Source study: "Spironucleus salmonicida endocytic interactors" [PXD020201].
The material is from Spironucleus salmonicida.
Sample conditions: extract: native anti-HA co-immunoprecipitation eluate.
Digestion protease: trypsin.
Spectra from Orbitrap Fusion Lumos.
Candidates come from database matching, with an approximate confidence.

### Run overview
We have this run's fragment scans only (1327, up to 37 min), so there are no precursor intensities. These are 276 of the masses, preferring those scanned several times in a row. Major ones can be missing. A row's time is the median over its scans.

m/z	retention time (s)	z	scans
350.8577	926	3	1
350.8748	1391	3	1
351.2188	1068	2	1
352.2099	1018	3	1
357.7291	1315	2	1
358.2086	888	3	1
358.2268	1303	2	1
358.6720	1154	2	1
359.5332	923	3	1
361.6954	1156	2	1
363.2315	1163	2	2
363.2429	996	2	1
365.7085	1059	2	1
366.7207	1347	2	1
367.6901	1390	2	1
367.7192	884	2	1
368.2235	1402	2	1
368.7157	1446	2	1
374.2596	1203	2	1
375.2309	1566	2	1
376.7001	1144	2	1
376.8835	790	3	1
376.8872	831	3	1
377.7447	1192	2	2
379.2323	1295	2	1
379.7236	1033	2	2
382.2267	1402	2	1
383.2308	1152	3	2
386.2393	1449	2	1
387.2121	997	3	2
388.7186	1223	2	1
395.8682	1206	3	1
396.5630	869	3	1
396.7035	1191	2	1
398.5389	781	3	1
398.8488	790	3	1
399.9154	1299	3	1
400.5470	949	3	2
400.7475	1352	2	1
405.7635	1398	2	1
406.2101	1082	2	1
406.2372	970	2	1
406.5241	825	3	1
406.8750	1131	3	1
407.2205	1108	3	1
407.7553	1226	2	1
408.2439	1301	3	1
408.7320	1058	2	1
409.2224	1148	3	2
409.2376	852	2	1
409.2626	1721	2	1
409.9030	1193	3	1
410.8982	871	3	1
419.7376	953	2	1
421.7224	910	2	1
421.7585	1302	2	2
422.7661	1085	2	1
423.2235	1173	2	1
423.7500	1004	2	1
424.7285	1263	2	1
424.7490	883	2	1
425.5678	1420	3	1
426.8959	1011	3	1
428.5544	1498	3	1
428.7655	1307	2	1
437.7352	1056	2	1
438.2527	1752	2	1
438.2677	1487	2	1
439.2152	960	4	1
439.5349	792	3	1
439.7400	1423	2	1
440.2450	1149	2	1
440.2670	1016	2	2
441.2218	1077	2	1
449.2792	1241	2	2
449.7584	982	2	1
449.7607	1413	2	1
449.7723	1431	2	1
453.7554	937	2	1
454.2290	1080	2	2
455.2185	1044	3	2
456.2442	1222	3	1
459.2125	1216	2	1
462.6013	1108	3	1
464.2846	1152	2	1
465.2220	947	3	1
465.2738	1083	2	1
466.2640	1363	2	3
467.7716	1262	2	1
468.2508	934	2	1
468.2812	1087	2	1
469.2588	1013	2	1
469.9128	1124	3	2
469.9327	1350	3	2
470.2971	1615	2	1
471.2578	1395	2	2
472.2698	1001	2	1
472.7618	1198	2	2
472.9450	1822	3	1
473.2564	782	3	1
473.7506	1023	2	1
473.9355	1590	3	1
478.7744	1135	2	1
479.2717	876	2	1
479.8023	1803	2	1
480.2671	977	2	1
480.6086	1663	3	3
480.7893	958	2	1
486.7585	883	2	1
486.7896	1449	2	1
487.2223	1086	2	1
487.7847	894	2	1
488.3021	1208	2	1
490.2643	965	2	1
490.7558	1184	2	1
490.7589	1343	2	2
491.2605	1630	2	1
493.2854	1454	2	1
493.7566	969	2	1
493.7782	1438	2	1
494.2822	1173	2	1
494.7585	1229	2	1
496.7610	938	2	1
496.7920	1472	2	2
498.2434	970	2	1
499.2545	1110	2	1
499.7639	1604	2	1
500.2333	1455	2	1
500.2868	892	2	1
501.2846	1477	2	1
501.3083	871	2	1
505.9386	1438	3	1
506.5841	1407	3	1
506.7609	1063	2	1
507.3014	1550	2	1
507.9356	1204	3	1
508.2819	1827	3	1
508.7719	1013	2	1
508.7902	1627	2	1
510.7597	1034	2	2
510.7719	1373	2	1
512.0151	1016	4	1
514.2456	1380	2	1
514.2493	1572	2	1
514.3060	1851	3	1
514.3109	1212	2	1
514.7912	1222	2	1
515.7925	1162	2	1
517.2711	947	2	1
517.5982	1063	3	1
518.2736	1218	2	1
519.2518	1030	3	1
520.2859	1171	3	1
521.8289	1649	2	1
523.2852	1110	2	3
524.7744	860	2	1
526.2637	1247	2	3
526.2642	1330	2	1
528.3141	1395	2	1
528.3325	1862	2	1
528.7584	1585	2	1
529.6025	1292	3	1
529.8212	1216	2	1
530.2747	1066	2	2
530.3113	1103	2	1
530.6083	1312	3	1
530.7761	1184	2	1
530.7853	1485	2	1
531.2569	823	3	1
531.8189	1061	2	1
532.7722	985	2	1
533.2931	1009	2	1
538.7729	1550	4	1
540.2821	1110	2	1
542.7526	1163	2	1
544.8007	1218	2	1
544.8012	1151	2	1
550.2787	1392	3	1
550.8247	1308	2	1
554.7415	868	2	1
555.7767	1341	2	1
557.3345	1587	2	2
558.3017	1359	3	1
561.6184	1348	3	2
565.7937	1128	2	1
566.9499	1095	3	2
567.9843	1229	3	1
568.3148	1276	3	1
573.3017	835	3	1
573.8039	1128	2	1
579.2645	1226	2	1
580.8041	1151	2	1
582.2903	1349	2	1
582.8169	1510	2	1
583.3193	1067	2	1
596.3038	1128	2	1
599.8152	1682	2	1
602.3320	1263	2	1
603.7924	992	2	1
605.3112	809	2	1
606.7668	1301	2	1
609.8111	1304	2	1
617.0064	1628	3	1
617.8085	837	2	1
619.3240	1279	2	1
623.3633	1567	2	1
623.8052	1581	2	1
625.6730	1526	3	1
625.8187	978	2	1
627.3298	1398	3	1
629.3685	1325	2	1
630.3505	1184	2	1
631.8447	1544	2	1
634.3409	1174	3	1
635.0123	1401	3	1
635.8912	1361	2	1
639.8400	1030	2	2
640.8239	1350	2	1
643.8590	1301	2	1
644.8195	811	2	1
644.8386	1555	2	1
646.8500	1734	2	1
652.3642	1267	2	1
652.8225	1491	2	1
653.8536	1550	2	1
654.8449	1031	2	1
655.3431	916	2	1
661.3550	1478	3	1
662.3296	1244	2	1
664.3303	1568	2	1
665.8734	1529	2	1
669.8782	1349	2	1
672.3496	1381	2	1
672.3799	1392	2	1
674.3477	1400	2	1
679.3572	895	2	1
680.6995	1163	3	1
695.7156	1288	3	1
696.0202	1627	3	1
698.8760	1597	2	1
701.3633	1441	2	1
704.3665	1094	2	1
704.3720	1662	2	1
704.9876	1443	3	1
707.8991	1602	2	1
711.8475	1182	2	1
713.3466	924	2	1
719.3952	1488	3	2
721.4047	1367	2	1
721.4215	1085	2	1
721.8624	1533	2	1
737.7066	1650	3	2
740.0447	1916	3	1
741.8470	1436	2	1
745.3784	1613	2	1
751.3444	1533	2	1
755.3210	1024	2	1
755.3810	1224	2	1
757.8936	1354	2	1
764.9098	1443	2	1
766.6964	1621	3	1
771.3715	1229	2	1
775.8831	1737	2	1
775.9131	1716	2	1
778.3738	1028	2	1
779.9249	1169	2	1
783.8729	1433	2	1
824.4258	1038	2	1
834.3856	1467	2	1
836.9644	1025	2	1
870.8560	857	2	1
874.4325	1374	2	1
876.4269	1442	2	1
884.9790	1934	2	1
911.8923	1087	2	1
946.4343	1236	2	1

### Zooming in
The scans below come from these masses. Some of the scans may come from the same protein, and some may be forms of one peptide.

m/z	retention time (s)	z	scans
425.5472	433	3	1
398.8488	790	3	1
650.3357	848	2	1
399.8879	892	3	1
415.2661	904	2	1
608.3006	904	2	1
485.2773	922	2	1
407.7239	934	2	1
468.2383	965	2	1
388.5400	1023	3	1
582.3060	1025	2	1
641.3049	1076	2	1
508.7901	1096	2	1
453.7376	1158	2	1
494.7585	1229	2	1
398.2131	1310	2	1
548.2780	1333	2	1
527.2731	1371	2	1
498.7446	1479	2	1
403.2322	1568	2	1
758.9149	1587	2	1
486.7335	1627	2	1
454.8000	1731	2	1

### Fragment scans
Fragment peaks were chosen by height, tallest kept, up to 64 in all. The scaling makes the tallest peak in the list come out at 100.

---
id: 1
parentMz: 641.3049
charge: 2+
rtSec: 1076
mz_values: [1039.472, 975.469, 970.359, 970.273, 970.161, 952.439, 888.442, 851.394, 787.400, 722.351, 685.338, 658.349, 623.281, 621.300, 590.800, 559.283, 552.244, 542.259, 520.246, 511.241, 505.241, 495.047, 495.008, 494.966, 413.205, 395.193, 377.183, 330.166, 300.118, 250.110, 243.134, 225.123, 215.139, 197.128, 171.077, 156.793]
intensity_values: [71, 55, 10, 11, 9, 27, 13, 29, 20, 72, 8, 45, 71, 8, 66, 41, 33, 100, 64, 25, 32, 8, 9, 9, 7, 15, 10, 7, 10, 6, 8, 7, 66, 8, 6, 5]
Interpreted peaks: y4 552.24, y5 +A 623.28, y6 +V 722.35, y7 +E 851.39, y8 +T 952.44, y9 +S 1039.47, b2 +EI 243.13, b3 +S 330.17, y5-CH4SO 559.28, y6-CH4SO 658.35, y7-CH4SO 787.40, y8-CH4SO 888.44, y9-CH4SO 975.47, b2-H2O 225.12, b4-H2O 413.21, a2 215.14
Peptide: EISTEVAEM(+15.99)TR
Conf.: confident
Source protein: Triosephosphate isomerase (SS50377_15163, V6LN56)

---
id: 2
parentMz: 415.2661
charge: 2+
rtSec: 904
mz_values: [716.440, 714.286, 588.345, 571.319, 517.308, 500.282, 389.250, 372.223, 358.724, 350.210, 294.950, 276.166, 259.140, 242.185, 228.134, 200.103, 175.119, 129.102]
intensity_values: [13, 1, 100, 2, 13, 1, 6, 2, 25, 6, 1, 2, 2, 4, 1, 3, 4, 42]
Interpreted peaks: y1 +R 175.12, y2 +T 276.17, y3 +L 389.25, y4 +Q 517.31, y5 +A 588.35, y6 +K 716.44, y6²⁺ 358.72, b2 +IK 242.19, y2-NH3 259.14, y3-NH3 372.22, y4-NH3 500.28, y5-NH3 571.32, y6-NH3²⁺ 350.21, internal AQ 200.10
Peptide: IKAQLTR
Conf.: confident
Source protein: Replication factor C, subunit 3 (SS50377_22950, V6M120)

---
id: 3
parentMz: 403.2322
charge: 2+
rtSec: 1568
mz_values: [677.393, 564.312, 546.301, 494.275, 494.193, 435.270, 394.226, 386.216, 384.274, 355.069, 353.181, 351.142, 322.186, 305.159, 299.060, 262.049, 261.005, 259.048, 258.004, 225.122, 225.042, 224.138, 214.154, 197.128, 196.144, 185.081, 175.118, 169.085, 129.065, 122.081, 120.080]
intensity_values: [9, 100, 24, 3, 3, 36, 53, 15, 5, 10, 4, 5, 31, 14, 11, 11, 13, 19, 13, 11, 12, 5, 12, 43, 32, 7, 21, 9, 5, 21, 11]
Interpreted peaks: y1 +R 175.12, y2 +F 322.19, y4 +LE 564.31, y5 +L 677.39, b2 +AG 129.07, y2-NH3 305.16, y4-H2O 546.30, b3-H2O 224.14, a3 214.15, prec-H2O²⁺ 394.23, immonium F 120.08
Peptide: AGLLEFR
Conf.: possible
Next best: AGLELFR (unlikely)
The peaks leave doubt about the order of one residue pair.
Source protein: Uncharacterized protein (SS50377_17352, V6LQL6), if the peptide is right

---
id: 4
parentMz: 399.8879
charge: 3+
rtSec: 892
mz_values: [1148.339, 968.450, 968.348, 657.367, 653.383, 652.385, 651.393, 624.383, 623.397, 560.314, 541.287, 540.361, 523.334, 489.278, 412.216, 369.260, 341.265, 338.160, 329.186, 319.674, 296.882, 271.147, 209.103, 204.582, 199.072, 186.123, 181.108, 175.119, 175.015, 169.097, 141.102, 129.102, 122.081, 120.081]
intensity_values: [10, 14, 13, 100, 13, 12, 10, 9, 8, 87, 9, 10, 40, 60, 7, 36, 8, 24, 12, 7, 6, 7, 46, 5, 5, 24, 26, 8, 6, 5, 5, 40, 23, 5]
Interpreted peaks: y1 +R 175.12, y5 489.28, y6 +A 560.31, y7 +P 657.37, y7²⁺ 329.19, b2 +HA 209.10, b5 +FGK 541.29, b5²⁺ 271.15, b6²⁺ +P 319.67, b3-H2O 338.16, a2 181.11, internal PA-CO 141.10, internal PA 169.10, internal GK 186.12, internal PAGSV 412.22, immonium F 120.08
Peptide: HAFGKPAGSVAR
Conf.: probable
Source protein: Ribosomal protein L10 (SS50377_14314, V6LND3)

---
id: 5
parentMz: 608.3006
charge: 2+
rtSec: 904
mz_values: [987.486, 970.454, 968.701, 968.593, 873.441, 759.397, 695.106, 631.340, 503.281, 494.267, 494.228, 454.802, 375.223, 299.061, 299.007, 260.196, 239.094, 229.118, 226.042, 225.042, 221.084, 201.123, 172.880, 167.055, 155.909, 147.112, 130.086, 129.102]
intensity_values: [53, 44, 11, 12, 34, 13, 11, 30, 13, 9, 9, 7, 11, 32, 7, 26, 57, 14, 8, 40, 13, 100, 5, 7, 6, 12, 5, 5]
Interpreted peaks: y1 +K 147.11, y2 +I 260.20, y3 +D 375.22, y4 +Q 503.28, y5 +Q 631.34, y6 +Q 759.40, y7 +N 873.44, y8 +N 987.49, b2 +DI 229.12, y1-H2O 129.10, y1-NH3 130.09, y8-NH3 970.45, a2 201.12
Peptide: DINNQQQDIK
Conf.: confident
Source protein: Uncharacterized protein (SS50377_18556, V6LF01)

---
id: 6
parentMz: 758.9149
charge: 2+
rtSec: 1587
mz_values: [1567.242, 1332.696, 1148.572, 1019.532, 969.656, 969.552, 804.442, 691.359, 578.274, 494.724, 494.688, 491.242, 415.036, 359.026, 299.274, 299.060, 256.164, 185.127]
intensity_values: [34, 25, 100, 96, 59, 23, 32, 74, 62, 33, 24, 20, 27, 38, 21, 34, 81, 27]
Interpreted peaks: y4 491.24, y5 +S 578.27, y6 +L 691.36, y7 +L 804.44, y9 +SQ 1019.53, y10 +E 1148.57, y12 +AL 1332.70, b2 +LA 185.13, b3 +A 256.16
Peptide: LAALESQLLSEQSK
Conf.: confident
Source protein: Developmentally regulated GTP-binding protein 1 (SS50377_10907, V6LW05)

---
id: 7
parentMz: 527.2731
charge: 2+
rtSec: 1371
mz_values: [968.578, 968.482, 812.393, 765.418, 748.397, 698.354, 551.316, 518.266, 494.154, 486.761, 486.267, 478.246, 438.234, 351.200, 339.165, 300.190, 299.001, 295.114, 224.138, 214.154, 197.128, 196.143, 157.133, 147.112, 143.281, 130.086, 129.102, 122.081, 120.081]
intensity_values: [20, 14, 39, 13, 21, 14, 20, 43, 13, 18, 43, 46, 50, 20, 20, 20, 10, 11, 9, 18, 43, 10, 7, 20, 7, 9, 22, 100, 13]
Interpreted peaks: y1 +K 147.11, y3 +GF 351.20, y4 +S 438.23, y5 +L 551.32, y6 +M(+15.99) 698.35, y7 +N 812.39, y1-H2O 129.10, y1-NH3 130.09, y7-CH4SO 748.40, b2-H2O 224.14, b3-NH3 339.17, a2 214.15, prec-H2O²⁺ 518.27, immonium F 120.08
Peptide: QLNM(+15.99)LSGFK
Conf.: confident
Source protein: Bromodomain-containing protein (SS50377_13336, V6LS61)

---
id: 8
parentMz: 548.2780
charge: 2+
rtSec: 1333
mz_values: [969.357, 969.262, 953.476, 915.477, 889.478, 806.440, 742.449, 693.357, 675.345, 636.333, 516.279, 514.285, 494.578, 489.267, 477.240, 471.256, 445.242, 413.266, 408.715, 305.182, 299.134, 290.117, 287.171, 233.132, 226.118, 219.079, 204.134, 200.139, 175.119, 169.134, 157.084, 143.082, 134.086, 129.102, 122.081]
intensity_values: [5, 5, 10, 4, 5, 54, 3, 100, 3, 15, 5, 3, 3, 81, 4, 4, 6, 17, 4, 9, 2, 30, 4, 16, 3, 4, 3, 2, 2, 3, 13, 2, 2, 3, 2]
Interpreted peaks: y2 +GK 204.13, y3 +T 305.18, y5 +PS 489.27, y6 +F 636.33, y7 +G 693.36, y8 +I 806.44, y9 +M(+15.99) 953.48, y9²⁺ 477.24, b2 +AA 143.08, b3 +M(+15.99) 290.12, y1-H2O 129.10, y3-H2O 287.17, y5-H2O 471.26, y7-H2O 675.35, y9-CH4SO 889.48, y9-CH4SO²⁺ 445.24, b3-CH4SO 226.12, prec-CH4SO²⁺ 516.28, internal AM(+15.99) 219.08
Peptide: AAM(+15.99)IGFPSTGK
Conf.: confident
Source protein: Developmentally regulated GTP-binding protein 1 (SS50377_10907, V6LW05)

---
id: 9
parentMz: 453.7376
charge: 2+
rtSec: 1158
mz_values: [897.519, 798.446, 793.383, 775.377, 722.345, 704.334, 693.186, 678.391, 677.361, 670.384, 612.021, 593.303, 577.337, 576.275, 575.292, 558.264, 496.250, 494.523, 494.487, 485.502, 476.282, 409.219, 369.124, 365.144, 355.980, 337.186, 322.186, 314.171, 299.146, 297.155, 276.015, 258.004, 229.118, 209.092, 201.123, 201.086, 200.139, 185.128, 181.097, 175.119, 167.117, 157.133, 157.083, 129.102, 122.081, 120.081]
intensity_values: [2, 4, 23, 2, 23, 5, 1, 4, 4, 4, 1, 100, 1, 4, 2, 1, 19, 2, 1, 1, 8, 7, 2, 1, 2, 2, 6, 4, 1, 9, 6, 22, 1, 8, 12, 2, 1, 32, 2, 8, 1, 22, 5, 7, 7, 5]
Interpreted peaks: y1 +R 175.12, y2 +F 322.19, y3 +S 409.22, y4 +S 496.25, y5 +P 593.30, y5²⁺ 297.16, y6 +E 722.35, y7 +A 793.38, b2 +LA 185.13, b3 +E 314.17, y5-H2O 575.29, y5-NH3 576.28, y6-H2O 704.33, y7-H2O 775.38, b2-H2O 167.12, a2 157.13, internal AE 201.09, immonium F 120.08
Peptide: LAEPSSFR
Conf.: confident
Source protein: Replication factor C, subunit 3 (SS50377_22950, V6M120)

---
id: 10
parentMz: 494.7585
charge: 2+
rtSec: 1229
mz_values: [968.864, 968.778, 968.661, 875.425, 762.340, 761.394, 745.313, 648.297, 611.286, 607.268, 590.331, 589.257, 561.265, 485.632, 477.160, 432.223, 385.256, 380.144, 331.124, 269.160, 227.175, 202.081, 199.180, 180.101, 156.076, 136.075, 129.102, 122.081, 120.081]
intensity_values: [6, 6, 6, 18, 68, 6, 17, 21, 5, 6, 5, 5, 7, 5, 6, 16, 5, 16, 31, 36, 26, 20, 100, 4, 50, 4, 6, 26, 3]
Interpreted peaks: y1 +H 156.08, y2 +I 269.16, y3 +Y 432.22, y4 +E 561.27, y5 +S 648.30, y6 +N 762.34, y7 +I 875.43, b2 +II 227.18, y6-NH3 745.31, a2 199.18, internal NS 202.08, internal NSE 331.12, internal SEY 380.14, immonium Y 136.08
Peptide: IINSEYIH
Conf.: confident
Source protein: Uncharacterized protein (SS50377_18556, V6LF01)

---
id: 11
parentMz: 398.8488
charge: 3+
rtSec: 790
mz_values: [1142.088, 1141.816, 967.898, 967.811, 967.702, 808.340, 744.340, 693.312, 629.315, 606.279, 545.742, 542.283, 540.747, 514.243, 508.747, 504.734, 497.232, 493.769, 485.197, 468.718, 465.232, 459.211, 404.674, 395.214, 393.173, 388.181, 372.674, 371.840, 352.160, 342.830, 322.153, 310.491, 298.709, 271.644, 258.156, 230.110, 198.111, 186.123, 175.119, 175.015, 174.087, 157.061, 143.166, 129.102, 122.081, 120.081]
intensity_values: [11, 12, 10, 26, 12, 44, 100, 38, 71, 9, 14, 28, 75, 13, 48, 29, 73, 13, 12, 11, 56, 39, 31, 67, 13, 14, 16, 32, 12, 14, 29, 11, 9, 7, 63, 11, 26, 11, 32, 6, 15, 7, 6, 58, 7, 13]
Interpreted peaks: y1 +R 175.12, y2 +M(+15.99) 322.15, y3 +H 459.21, y3²⁺ 230.11, y4 +F 606.28, y5 +S 693.31, y6 +D 808.34, y6²⁺ 404.67, y7²⁺ +K 468.72, y8²⁺ +G 497.23, y9²⁺ +S 540.75, y2-CH4SO 258.16, y3-CH4SO 395.21, y3-CH4SO²⁺ 198.11, y4-CH4SO 542.28, y5-CH4SO 629.32, y6-CH4SO 744.34, y6-CH4SO²⁺ 372.67, y8-CH4SO²⁺ 465.23, y9-CH4SO²⁺ 508.75, b5-NH3 485.20, a2 174.09, prec-NH3³⁺ 393.17, internal SGKD 388.18, immonium F 120.08
Peptide: NSGKDSFHM(+15.99)R
Conf.: confident
Source protein: Ribosomal protein L10 (SS50377_14314, V6LND3)

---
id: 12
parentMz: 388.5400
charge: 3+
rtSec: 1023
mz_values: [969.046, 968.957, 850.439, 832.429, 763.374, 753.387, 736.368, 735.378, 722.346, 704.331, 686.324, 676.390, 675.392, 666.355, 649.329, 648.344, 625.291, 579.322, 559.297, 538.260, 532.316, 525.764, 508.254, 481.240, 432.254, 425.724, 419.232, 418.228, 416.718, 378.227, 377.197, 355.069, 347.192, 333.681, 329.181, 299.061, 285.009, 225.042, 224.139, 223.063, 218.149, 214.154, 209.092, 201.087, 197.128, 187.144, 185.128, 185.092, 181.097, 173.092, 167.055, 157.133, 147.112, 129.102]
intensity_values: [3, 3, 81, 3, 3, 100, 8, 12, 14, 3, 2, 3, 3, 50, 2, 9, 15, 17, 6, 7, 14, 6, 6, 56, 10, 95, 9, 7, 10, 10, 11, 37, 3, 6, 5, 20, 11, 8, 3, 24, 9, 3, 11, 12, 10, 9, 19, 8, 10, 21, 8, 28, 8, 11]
Relative to scan 9, the neutral mass is about 257.14 Da heavier. The peaks in common include scan 9's b2. Moved by the same mass: scan 9's y1 to 432.25 (y3 here), y2 to 579.32 (y4 here), y3 to 666.36 (y5 here), y4 to 753.39 (y6 here), y5 to 850.44 (y7 here).
Interpreted peaks: y1 +K 147.11, y3 +RE 432.25, y4 +F 579.32, y5 +S 666.36, y5²⁺ 333.68, y6 +S 753.39, y6²⁺ 377.20, y7 +P 850.44, y7²⁺ 425.72, y9²⁺ +AE 525.76, b2 +LA 185.13, y1-H2O 129.10, y5-H2O 648.34, y5-NH3 649.33, y6-H2O 735.38, y7-H2O 832.43, y7-H2O²⁺ 416.72, y8-H2O²⁺ 481.24, a2 157.13, internal AE-CO 173.09, internal PS 185.09, internal AE 201.09, internal PSSFRE 704.33
Peptide: LAEPSSFREK
Conf.: confident
Source protein: Replication factor C, subunit 3 (SS50377_22950, V6M120)

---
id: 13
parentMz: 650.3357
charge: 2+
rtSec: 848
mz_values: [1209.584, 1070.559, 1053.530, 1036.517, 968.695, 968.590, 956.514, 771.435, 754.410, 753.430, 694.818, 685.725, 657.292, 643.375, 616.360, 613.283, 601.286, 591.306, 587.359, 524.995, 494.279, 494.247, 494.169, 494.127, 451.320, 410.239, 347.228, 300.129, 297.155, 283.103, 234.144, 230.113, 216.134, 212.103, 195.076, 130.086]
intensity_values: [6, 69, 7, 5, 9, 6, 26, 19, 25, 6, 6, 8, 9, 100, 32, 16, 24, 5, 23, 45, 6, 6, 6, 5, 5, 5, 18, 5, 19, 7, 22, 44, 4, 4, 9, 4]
Interpreted peaks: y2 +SK 234.14, y3 +I 347.23, y6 +PAQ 643.38, y7 +Q 771.44, y9 +GQ 956.51, y10 +N 1070.56, b2 +TQ 230.11, b6 657.29, y1-NH3 130.09, y2-H2O 216.13, y7-H2O 753.43, y7-NH3 754.41, y10-NH3 1053.53, b2-H2O 212.10, internal QPA 297.16, internal QNG 300.13, internal PAQI 410.24
Peptide: TQNGQQPAQISK
Conf.: confident
Source protein: Uncharacterized protein (SS50377_18556, V6LF01)

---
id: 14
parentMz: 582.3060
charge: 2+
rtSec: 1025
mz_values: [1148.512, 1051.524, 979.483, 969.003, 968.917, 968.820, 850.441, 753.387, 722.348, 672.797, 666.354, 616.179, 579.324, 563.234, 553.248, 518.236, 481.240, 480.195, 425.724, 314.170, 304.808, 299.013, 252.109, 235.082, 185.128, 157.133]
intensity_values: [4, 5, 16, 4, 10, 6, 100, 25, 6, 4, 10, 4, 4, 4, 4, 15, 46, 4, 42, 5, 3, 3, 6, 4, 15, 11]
Same neutral mass as scan 12, at another charge and at about the same time. The peaks in common include scan 12's b2, y4, y5, y6, y7 and y7²⁺.
Interpreted peaks: y4 579.32, y5 +S 666.35, y6 +S 753.39, y7 +P 850.44, y7²⁺ 425.72, y8 +E 979.48, b2 +LA 185.13, b3 +E 314.17, y8-H2O²⁺ 481.24, a2 157.13
Peptide: LAEPSSFREK
Conf.: confident
Source protein: Replication factor C, subunit 3 (SS50377_22950, V6M120)

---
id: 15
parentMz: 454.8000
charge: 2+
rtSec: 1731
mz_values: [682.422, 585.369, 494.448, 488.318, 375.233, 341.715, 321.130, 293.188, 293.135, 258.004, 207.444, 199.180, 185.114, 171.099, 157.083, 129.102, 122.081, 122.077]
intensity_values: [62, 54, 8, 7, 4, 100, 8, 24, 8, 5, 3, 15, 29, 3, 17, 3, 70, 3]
Interpreted peaks: y3 +LSR 375.23, y4 +L 488.32, y5 +P 585.37, y5²⁺ 293.19, y6 +P 682.42, y6²⁺ 341.72, a2 199.18
Peptide: LIPPLLSR
Conf.: possible
Next best: LIPPIISR (unlikely)
Mass alone cannot separate the I and L versions.
Source protein: Replication factor C, subunit 3 (SS50377_22950, V6M120)

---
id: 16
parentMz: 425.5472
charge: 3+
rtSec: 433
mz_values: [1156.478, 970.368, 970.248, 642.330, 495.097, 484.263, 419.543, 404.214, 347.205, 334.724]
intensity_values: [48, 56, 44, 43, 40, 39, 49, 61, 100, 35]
Interpreted peaks: y3 +TAR 347.21, y4 +H 484.26, y6 +AS 642.33, prec-CH4SO³⁺ 404.21, prec-H2O³⁺ 419.54
Peptide: RVM(+15.99)ETASHTAR
Conf.: probable
Source protein: Replication factor C, subunit 3 (SS50377_22950, V6M120)

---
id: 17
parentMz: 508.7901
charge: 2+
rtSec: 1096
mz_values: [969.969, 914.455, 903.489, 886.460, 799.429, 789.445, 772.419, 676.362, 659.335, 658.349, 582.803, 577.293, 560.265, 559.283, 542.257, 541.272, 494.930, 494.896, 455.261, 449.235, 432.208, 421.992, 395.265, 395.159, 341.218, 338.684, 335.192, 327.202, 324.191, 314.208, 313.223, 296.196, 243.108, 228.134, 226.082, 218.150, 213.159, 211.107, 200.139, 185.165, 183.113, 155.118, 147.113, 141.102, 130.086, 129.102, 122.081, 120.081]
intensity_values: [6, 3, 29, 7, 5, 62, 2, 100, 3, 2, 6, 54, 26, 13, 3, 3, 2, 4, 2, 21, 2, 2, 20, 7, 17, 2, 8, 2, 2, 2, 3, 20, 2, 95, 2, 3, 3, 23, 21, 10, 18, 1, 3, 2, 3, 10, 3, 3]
Interpreted peaks: y1 +K 147.11, y3 +ST 335.19, y4 +N 449.24, y5 +Q 577.29, y6 +V 676.36, y6²⁺ 338.68, y7 +I 789.45, y8 +N 903.49, b2 +LN 228.13, b3 +I 341.22, y1-H2O 129.10, y1-NH3 130.09, y4-NH3 432.21, y5-H2O 559.28, y5-NH3 560.27, y6-H2O 658.35, y6-NH3 659.34, y7-NH3 772.42, y8-NH3 886.46, b2-NH3 211.11, b3-NH3 324.19, a2 200.14, a3 313.22, internal IV-CO 185.17, internal IV 213.16, internal QN 243.11, internal NIV 327.20, internal NIVQ 455.26
Peptide: LNIVQNSTK
Conf.: confident
Source protein: Uncharacterized protein (SS50377_18556, V6LF01)

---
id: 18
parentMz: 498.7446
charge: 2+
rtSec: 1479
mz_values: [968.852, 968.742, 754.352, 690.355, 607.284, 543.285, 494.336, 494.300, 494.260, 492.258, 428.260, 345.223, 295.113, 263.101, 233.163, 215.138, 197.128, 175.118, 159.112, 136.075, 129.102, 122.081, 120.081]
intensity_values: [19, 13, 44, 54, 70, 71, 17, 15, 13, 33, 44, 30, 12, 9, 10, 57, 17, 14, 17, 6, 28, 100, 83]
Interpreted peaks: y1 +R 175.12, y3 +GI 345.22, y4 +M(+15.99) 492.26, y5 +D 607.28, y6 +F 754.35, y4-CH4SO 428.26, y5-CH4SO 543.29, y6-CH4SO 690.36, a2 215.14, internal FD 263.10, immonium F 120.08
Peptide: ELFDM(+15.99)GIR
Conf.: confident
Source protein: Developmentally regulated GTP-binding protein 1 (SS50377_10907, V6LW05)

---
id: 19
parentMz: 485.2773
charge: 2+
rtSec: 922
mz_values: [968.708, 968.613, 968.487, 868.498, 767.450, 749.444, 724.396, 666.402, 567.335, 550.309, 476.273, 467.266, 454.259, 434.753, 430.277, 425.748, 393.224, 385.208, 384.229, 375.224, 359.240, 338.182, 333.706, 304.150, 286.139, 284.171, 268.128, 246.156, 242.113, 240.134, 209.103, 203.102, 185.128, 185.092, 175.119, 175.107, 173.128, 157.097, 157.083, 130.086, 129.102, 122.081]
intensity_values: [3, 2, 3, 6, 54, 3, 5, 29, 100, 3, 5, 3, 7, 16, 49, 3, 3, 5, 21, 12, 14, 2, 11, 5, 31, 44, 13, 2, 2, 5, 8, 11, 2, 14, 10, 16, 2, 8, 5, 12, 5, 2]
Interpreted peaks: y1 +R 175.12, y2 +A 246.16, y3 +L 359.24, y4 +A 430.28, y5 +H 567.34, y5²⁺ 284.17, y6 +V 666.40, y6²⁺ 333.71, y7 +T 767.45, y7²⁺ 384.23, y8 +T 868.50, y8²⁺ 434.75, b2 +TT 203.10, b3 +T 304.15, b7 724.40, y5-NH3 550.31, y7-H2O 749.44, y7-H2O²⁺ 375.22, y8-H2O²⁺ 425.75, b2-H2O 185.09, b3-H2O 286.14, b4-H2O 385.21, a2 175.11, prec-H2O²⁺ 476.27, internal AL 185.13, internal HA 209.10, internal TVH 338.18, internal HALA 393.22
Peptide: TTTVHALAR
Conf.: confident
Source protein: Replication factor C, subunit 3 (SS50377_22950, V6M120)

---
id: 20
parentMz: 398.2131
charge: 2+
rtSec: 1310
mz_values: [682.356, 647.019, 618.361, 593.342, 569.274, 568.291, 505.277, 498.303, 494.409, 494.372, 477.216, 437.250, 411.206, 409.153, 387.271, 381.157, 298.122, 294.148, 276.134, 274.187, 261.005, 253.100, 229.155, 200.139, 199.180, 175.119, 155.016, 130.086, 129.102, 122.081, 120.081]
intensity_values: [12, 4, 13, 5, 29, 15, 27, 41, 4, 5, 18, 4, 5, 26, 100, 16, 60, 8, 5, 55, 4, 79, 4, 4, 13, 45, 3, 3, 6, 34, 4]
Interpreted peaks: y1 +R 175.12, y5 593.34, immonium F 120.08
Peptide: MAFLSAR
Conf.: possible
Source protein: Uncharacterized protein (SS50377_18446, V6LD08), if the peptide is right

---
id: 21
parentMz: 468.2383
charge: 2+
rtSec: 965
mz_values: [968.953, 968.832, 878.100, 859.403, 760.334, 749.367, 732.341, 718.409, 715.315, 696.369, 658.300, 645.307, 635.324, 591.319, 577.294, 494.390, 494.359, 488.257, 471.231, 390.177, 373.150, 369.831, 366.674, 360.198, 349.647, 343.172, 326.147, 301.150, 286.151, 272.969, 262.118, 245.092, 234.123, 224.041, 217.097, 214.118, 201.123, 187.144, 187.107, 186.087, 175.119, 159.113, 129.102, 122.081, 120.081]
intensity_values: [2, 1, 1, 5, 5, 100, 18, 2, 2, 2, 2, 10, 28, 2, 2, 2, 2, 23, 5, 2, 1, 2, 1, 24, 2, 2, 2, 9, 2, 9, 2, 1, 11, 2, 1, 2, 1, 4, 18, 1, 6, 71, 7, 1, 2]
Interpreted peaks: y1 +R 175.12, y3 +GQ 360.20, y4 +Q 488.26, y5 +F 635.32, y6 +N 749.37, b2 +SV 187.11, b3 +N 301.15, y2-NH3 286.15, y3-NH3 343.17, y4-NH3 471.23, y6-NH3 732.34, y6-NH3²⁺ 366.67, a2 159.11, internal QG 186.09, internal VN 214.12, internal NF-CO 234.12, internal NF 262.12, internal NFQ 390.18, immonium F 120.08
Peptide: SVNFQGQR
Conf.: confident
Source protein: Developmentally regulated GTP-binding protein 1 (SS50377_10907, V6LW05)

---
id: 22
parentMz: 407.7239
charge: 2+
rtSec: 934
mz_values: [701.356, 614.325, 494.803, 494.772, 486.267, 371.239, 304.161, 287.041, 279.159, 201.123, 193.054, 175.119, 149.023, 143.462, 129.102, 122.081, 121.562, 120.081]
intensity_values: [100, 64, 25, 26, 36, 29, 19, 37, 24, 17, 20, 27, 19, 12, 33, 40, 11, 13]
Interpreted peaks: y1 +R 175.12, y2 +E 304.16, y5 +PNV 614.33, b2 +SL 201.12
Peptide: SLPNVER
Conf.: possible
Source protein: Serine/threonine-protein phosphatase (SS50377_14675, V6LL87), if the peptide is right

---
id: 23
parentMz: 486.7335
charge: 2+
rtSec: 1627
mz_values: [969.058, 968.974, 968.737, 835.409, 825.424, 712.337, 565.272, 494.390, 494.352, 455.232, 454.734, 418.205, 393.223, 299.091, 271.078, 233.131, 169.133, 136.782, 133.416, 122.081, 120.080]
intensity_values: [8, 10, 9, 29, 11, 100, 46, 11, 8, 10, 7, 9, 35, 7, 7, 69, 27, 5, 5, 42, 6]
Interpreted peaks: y3 +AFR 393.22, y5 +GD 565.27, y6 +F 712.34, y7 +L 825.42, a2 233.13, prec-CH4SO²⁺ 454.73, immonium F 120.08
Peptide: M(+15.99)LFGDAFR
Conf.: confident
Source protein: Replication factor C, subunit 3 (SS50377_22950, V6M120)

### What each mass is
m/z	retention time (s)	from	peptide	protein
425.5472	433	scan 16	RVM(+15.99)ETASHTAR	Replication factor C, subunit 3 (V6M120)
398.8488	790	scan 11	NSGKDSFHM(+15.99)R	Ribosomal protein L10 (V6LND3)
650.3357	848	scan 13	TQNGQQPAQISK	Uncharacterized protein (V6LF01)
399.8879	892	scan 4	HAFGKPAGSVAR	Ribosomal protein L10 (V6LND3)
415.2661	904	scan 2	IKAQLTR	Replication factor C, subunit 3 (V6M120)
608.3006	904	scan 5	DINNQQQDIK	Uncharacterized protein (V6LF01)
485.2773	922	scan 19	TTTVHALAR	Replication factor C, subunit 3 (V6M120)
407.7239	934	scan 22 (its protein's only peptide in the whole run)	SLPNVER (uncertain)	Serine/threonine-protein phosphatase (V6LL87), if the peptide is right (rests on one peptide)
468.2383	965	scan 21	SVNFQGQR	Developmentally regulated GTP-binding protein 1 (V6LW05)
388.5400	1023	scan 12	LAEPSSFREK	Replication factor C, subunit 3 (V6M120)
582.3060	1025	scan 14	LAEPSSFREK	Replication factor C, subunit 3 (V6M120)
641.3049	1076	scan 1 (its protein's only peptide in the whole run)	EISTEVAEM(+15.99)TR	Triosephosphate isomerase (V6LN56) (rests on one peptide)
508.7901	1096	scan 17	LNIVQNSTK	Uncharacterized protein (V6LF01)
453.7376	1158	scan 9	LAEPSSFR	Replication factor C, subunit 3 (V6M120)
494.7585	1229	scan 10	IINSEYIH	Uncharacterized protein (V6LF01)
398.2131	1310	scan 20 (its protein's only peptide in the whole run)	MAFLSAR (only a guess)	Uncharacterized protein (V6LD08), if the peptide is right (rests on one peptide)
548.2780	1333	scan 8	AAM(+15.99)IGFPSTGK	Developmentally regulated GTP-binding protein 1 (V6LW05)
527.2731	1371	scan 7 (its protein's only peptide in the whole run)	QLNM(+15.99)LSGFK	Bromodomain-containing protein (V6LS61) (rests on one peptide)
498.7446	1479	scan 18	ELFDM(+15.99)GIR	Developmentally regulated GTP-binding protein 1 (V6LW05)
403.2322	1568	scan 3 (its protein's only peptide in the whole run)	AGLLEFR (uncertain)	Uncharacterized protein (V6LQL6), if the peptide is right (rests on one peptide)
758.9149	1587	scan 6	LAALESQLLSEQSK	Developmentally regulated GTP-binding protein 1 (V6LW05)
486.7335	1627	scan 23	M(+15.99)LFGDAFR	Replication factor C, subunit 3 (V6M120)
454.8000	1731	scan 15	LIPPLLSR (I or L uncertain)	Replication factor C, subunit 3 (V6M120)

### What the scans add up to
- Scans 2, 9, 12, 14, 15, 16, 19 and 23: 7 peptides of Replication factor C, subunit 3 (SS50377_22950, V6M120). These scans cover residues 23-29, 50-66, 129-139, 150-157 and 238-247 of its 307 residues.
- Scans 4 and 11: 2 peptides of Ribosomal protein L10 (SS50377_14314, V6LND3). These scans cover residues 79-88 and 117-128 of its 208 residues.
- Scans 5, 10, 13 and 17: 4 peptides of Uncharacterized protein (SS50377_18556, V6LF01). These scans cover residues 176-206 and 266-273 of its 273 residues.
- Scans 6, 8, 18 and 21: 4 peptides of Developmentally regulated GTP-binding protein 1 (SS50377_10907, V6LW05). These scans cover residues 34-47, 65-75, 162-169 and 338-345 of its 363 residues.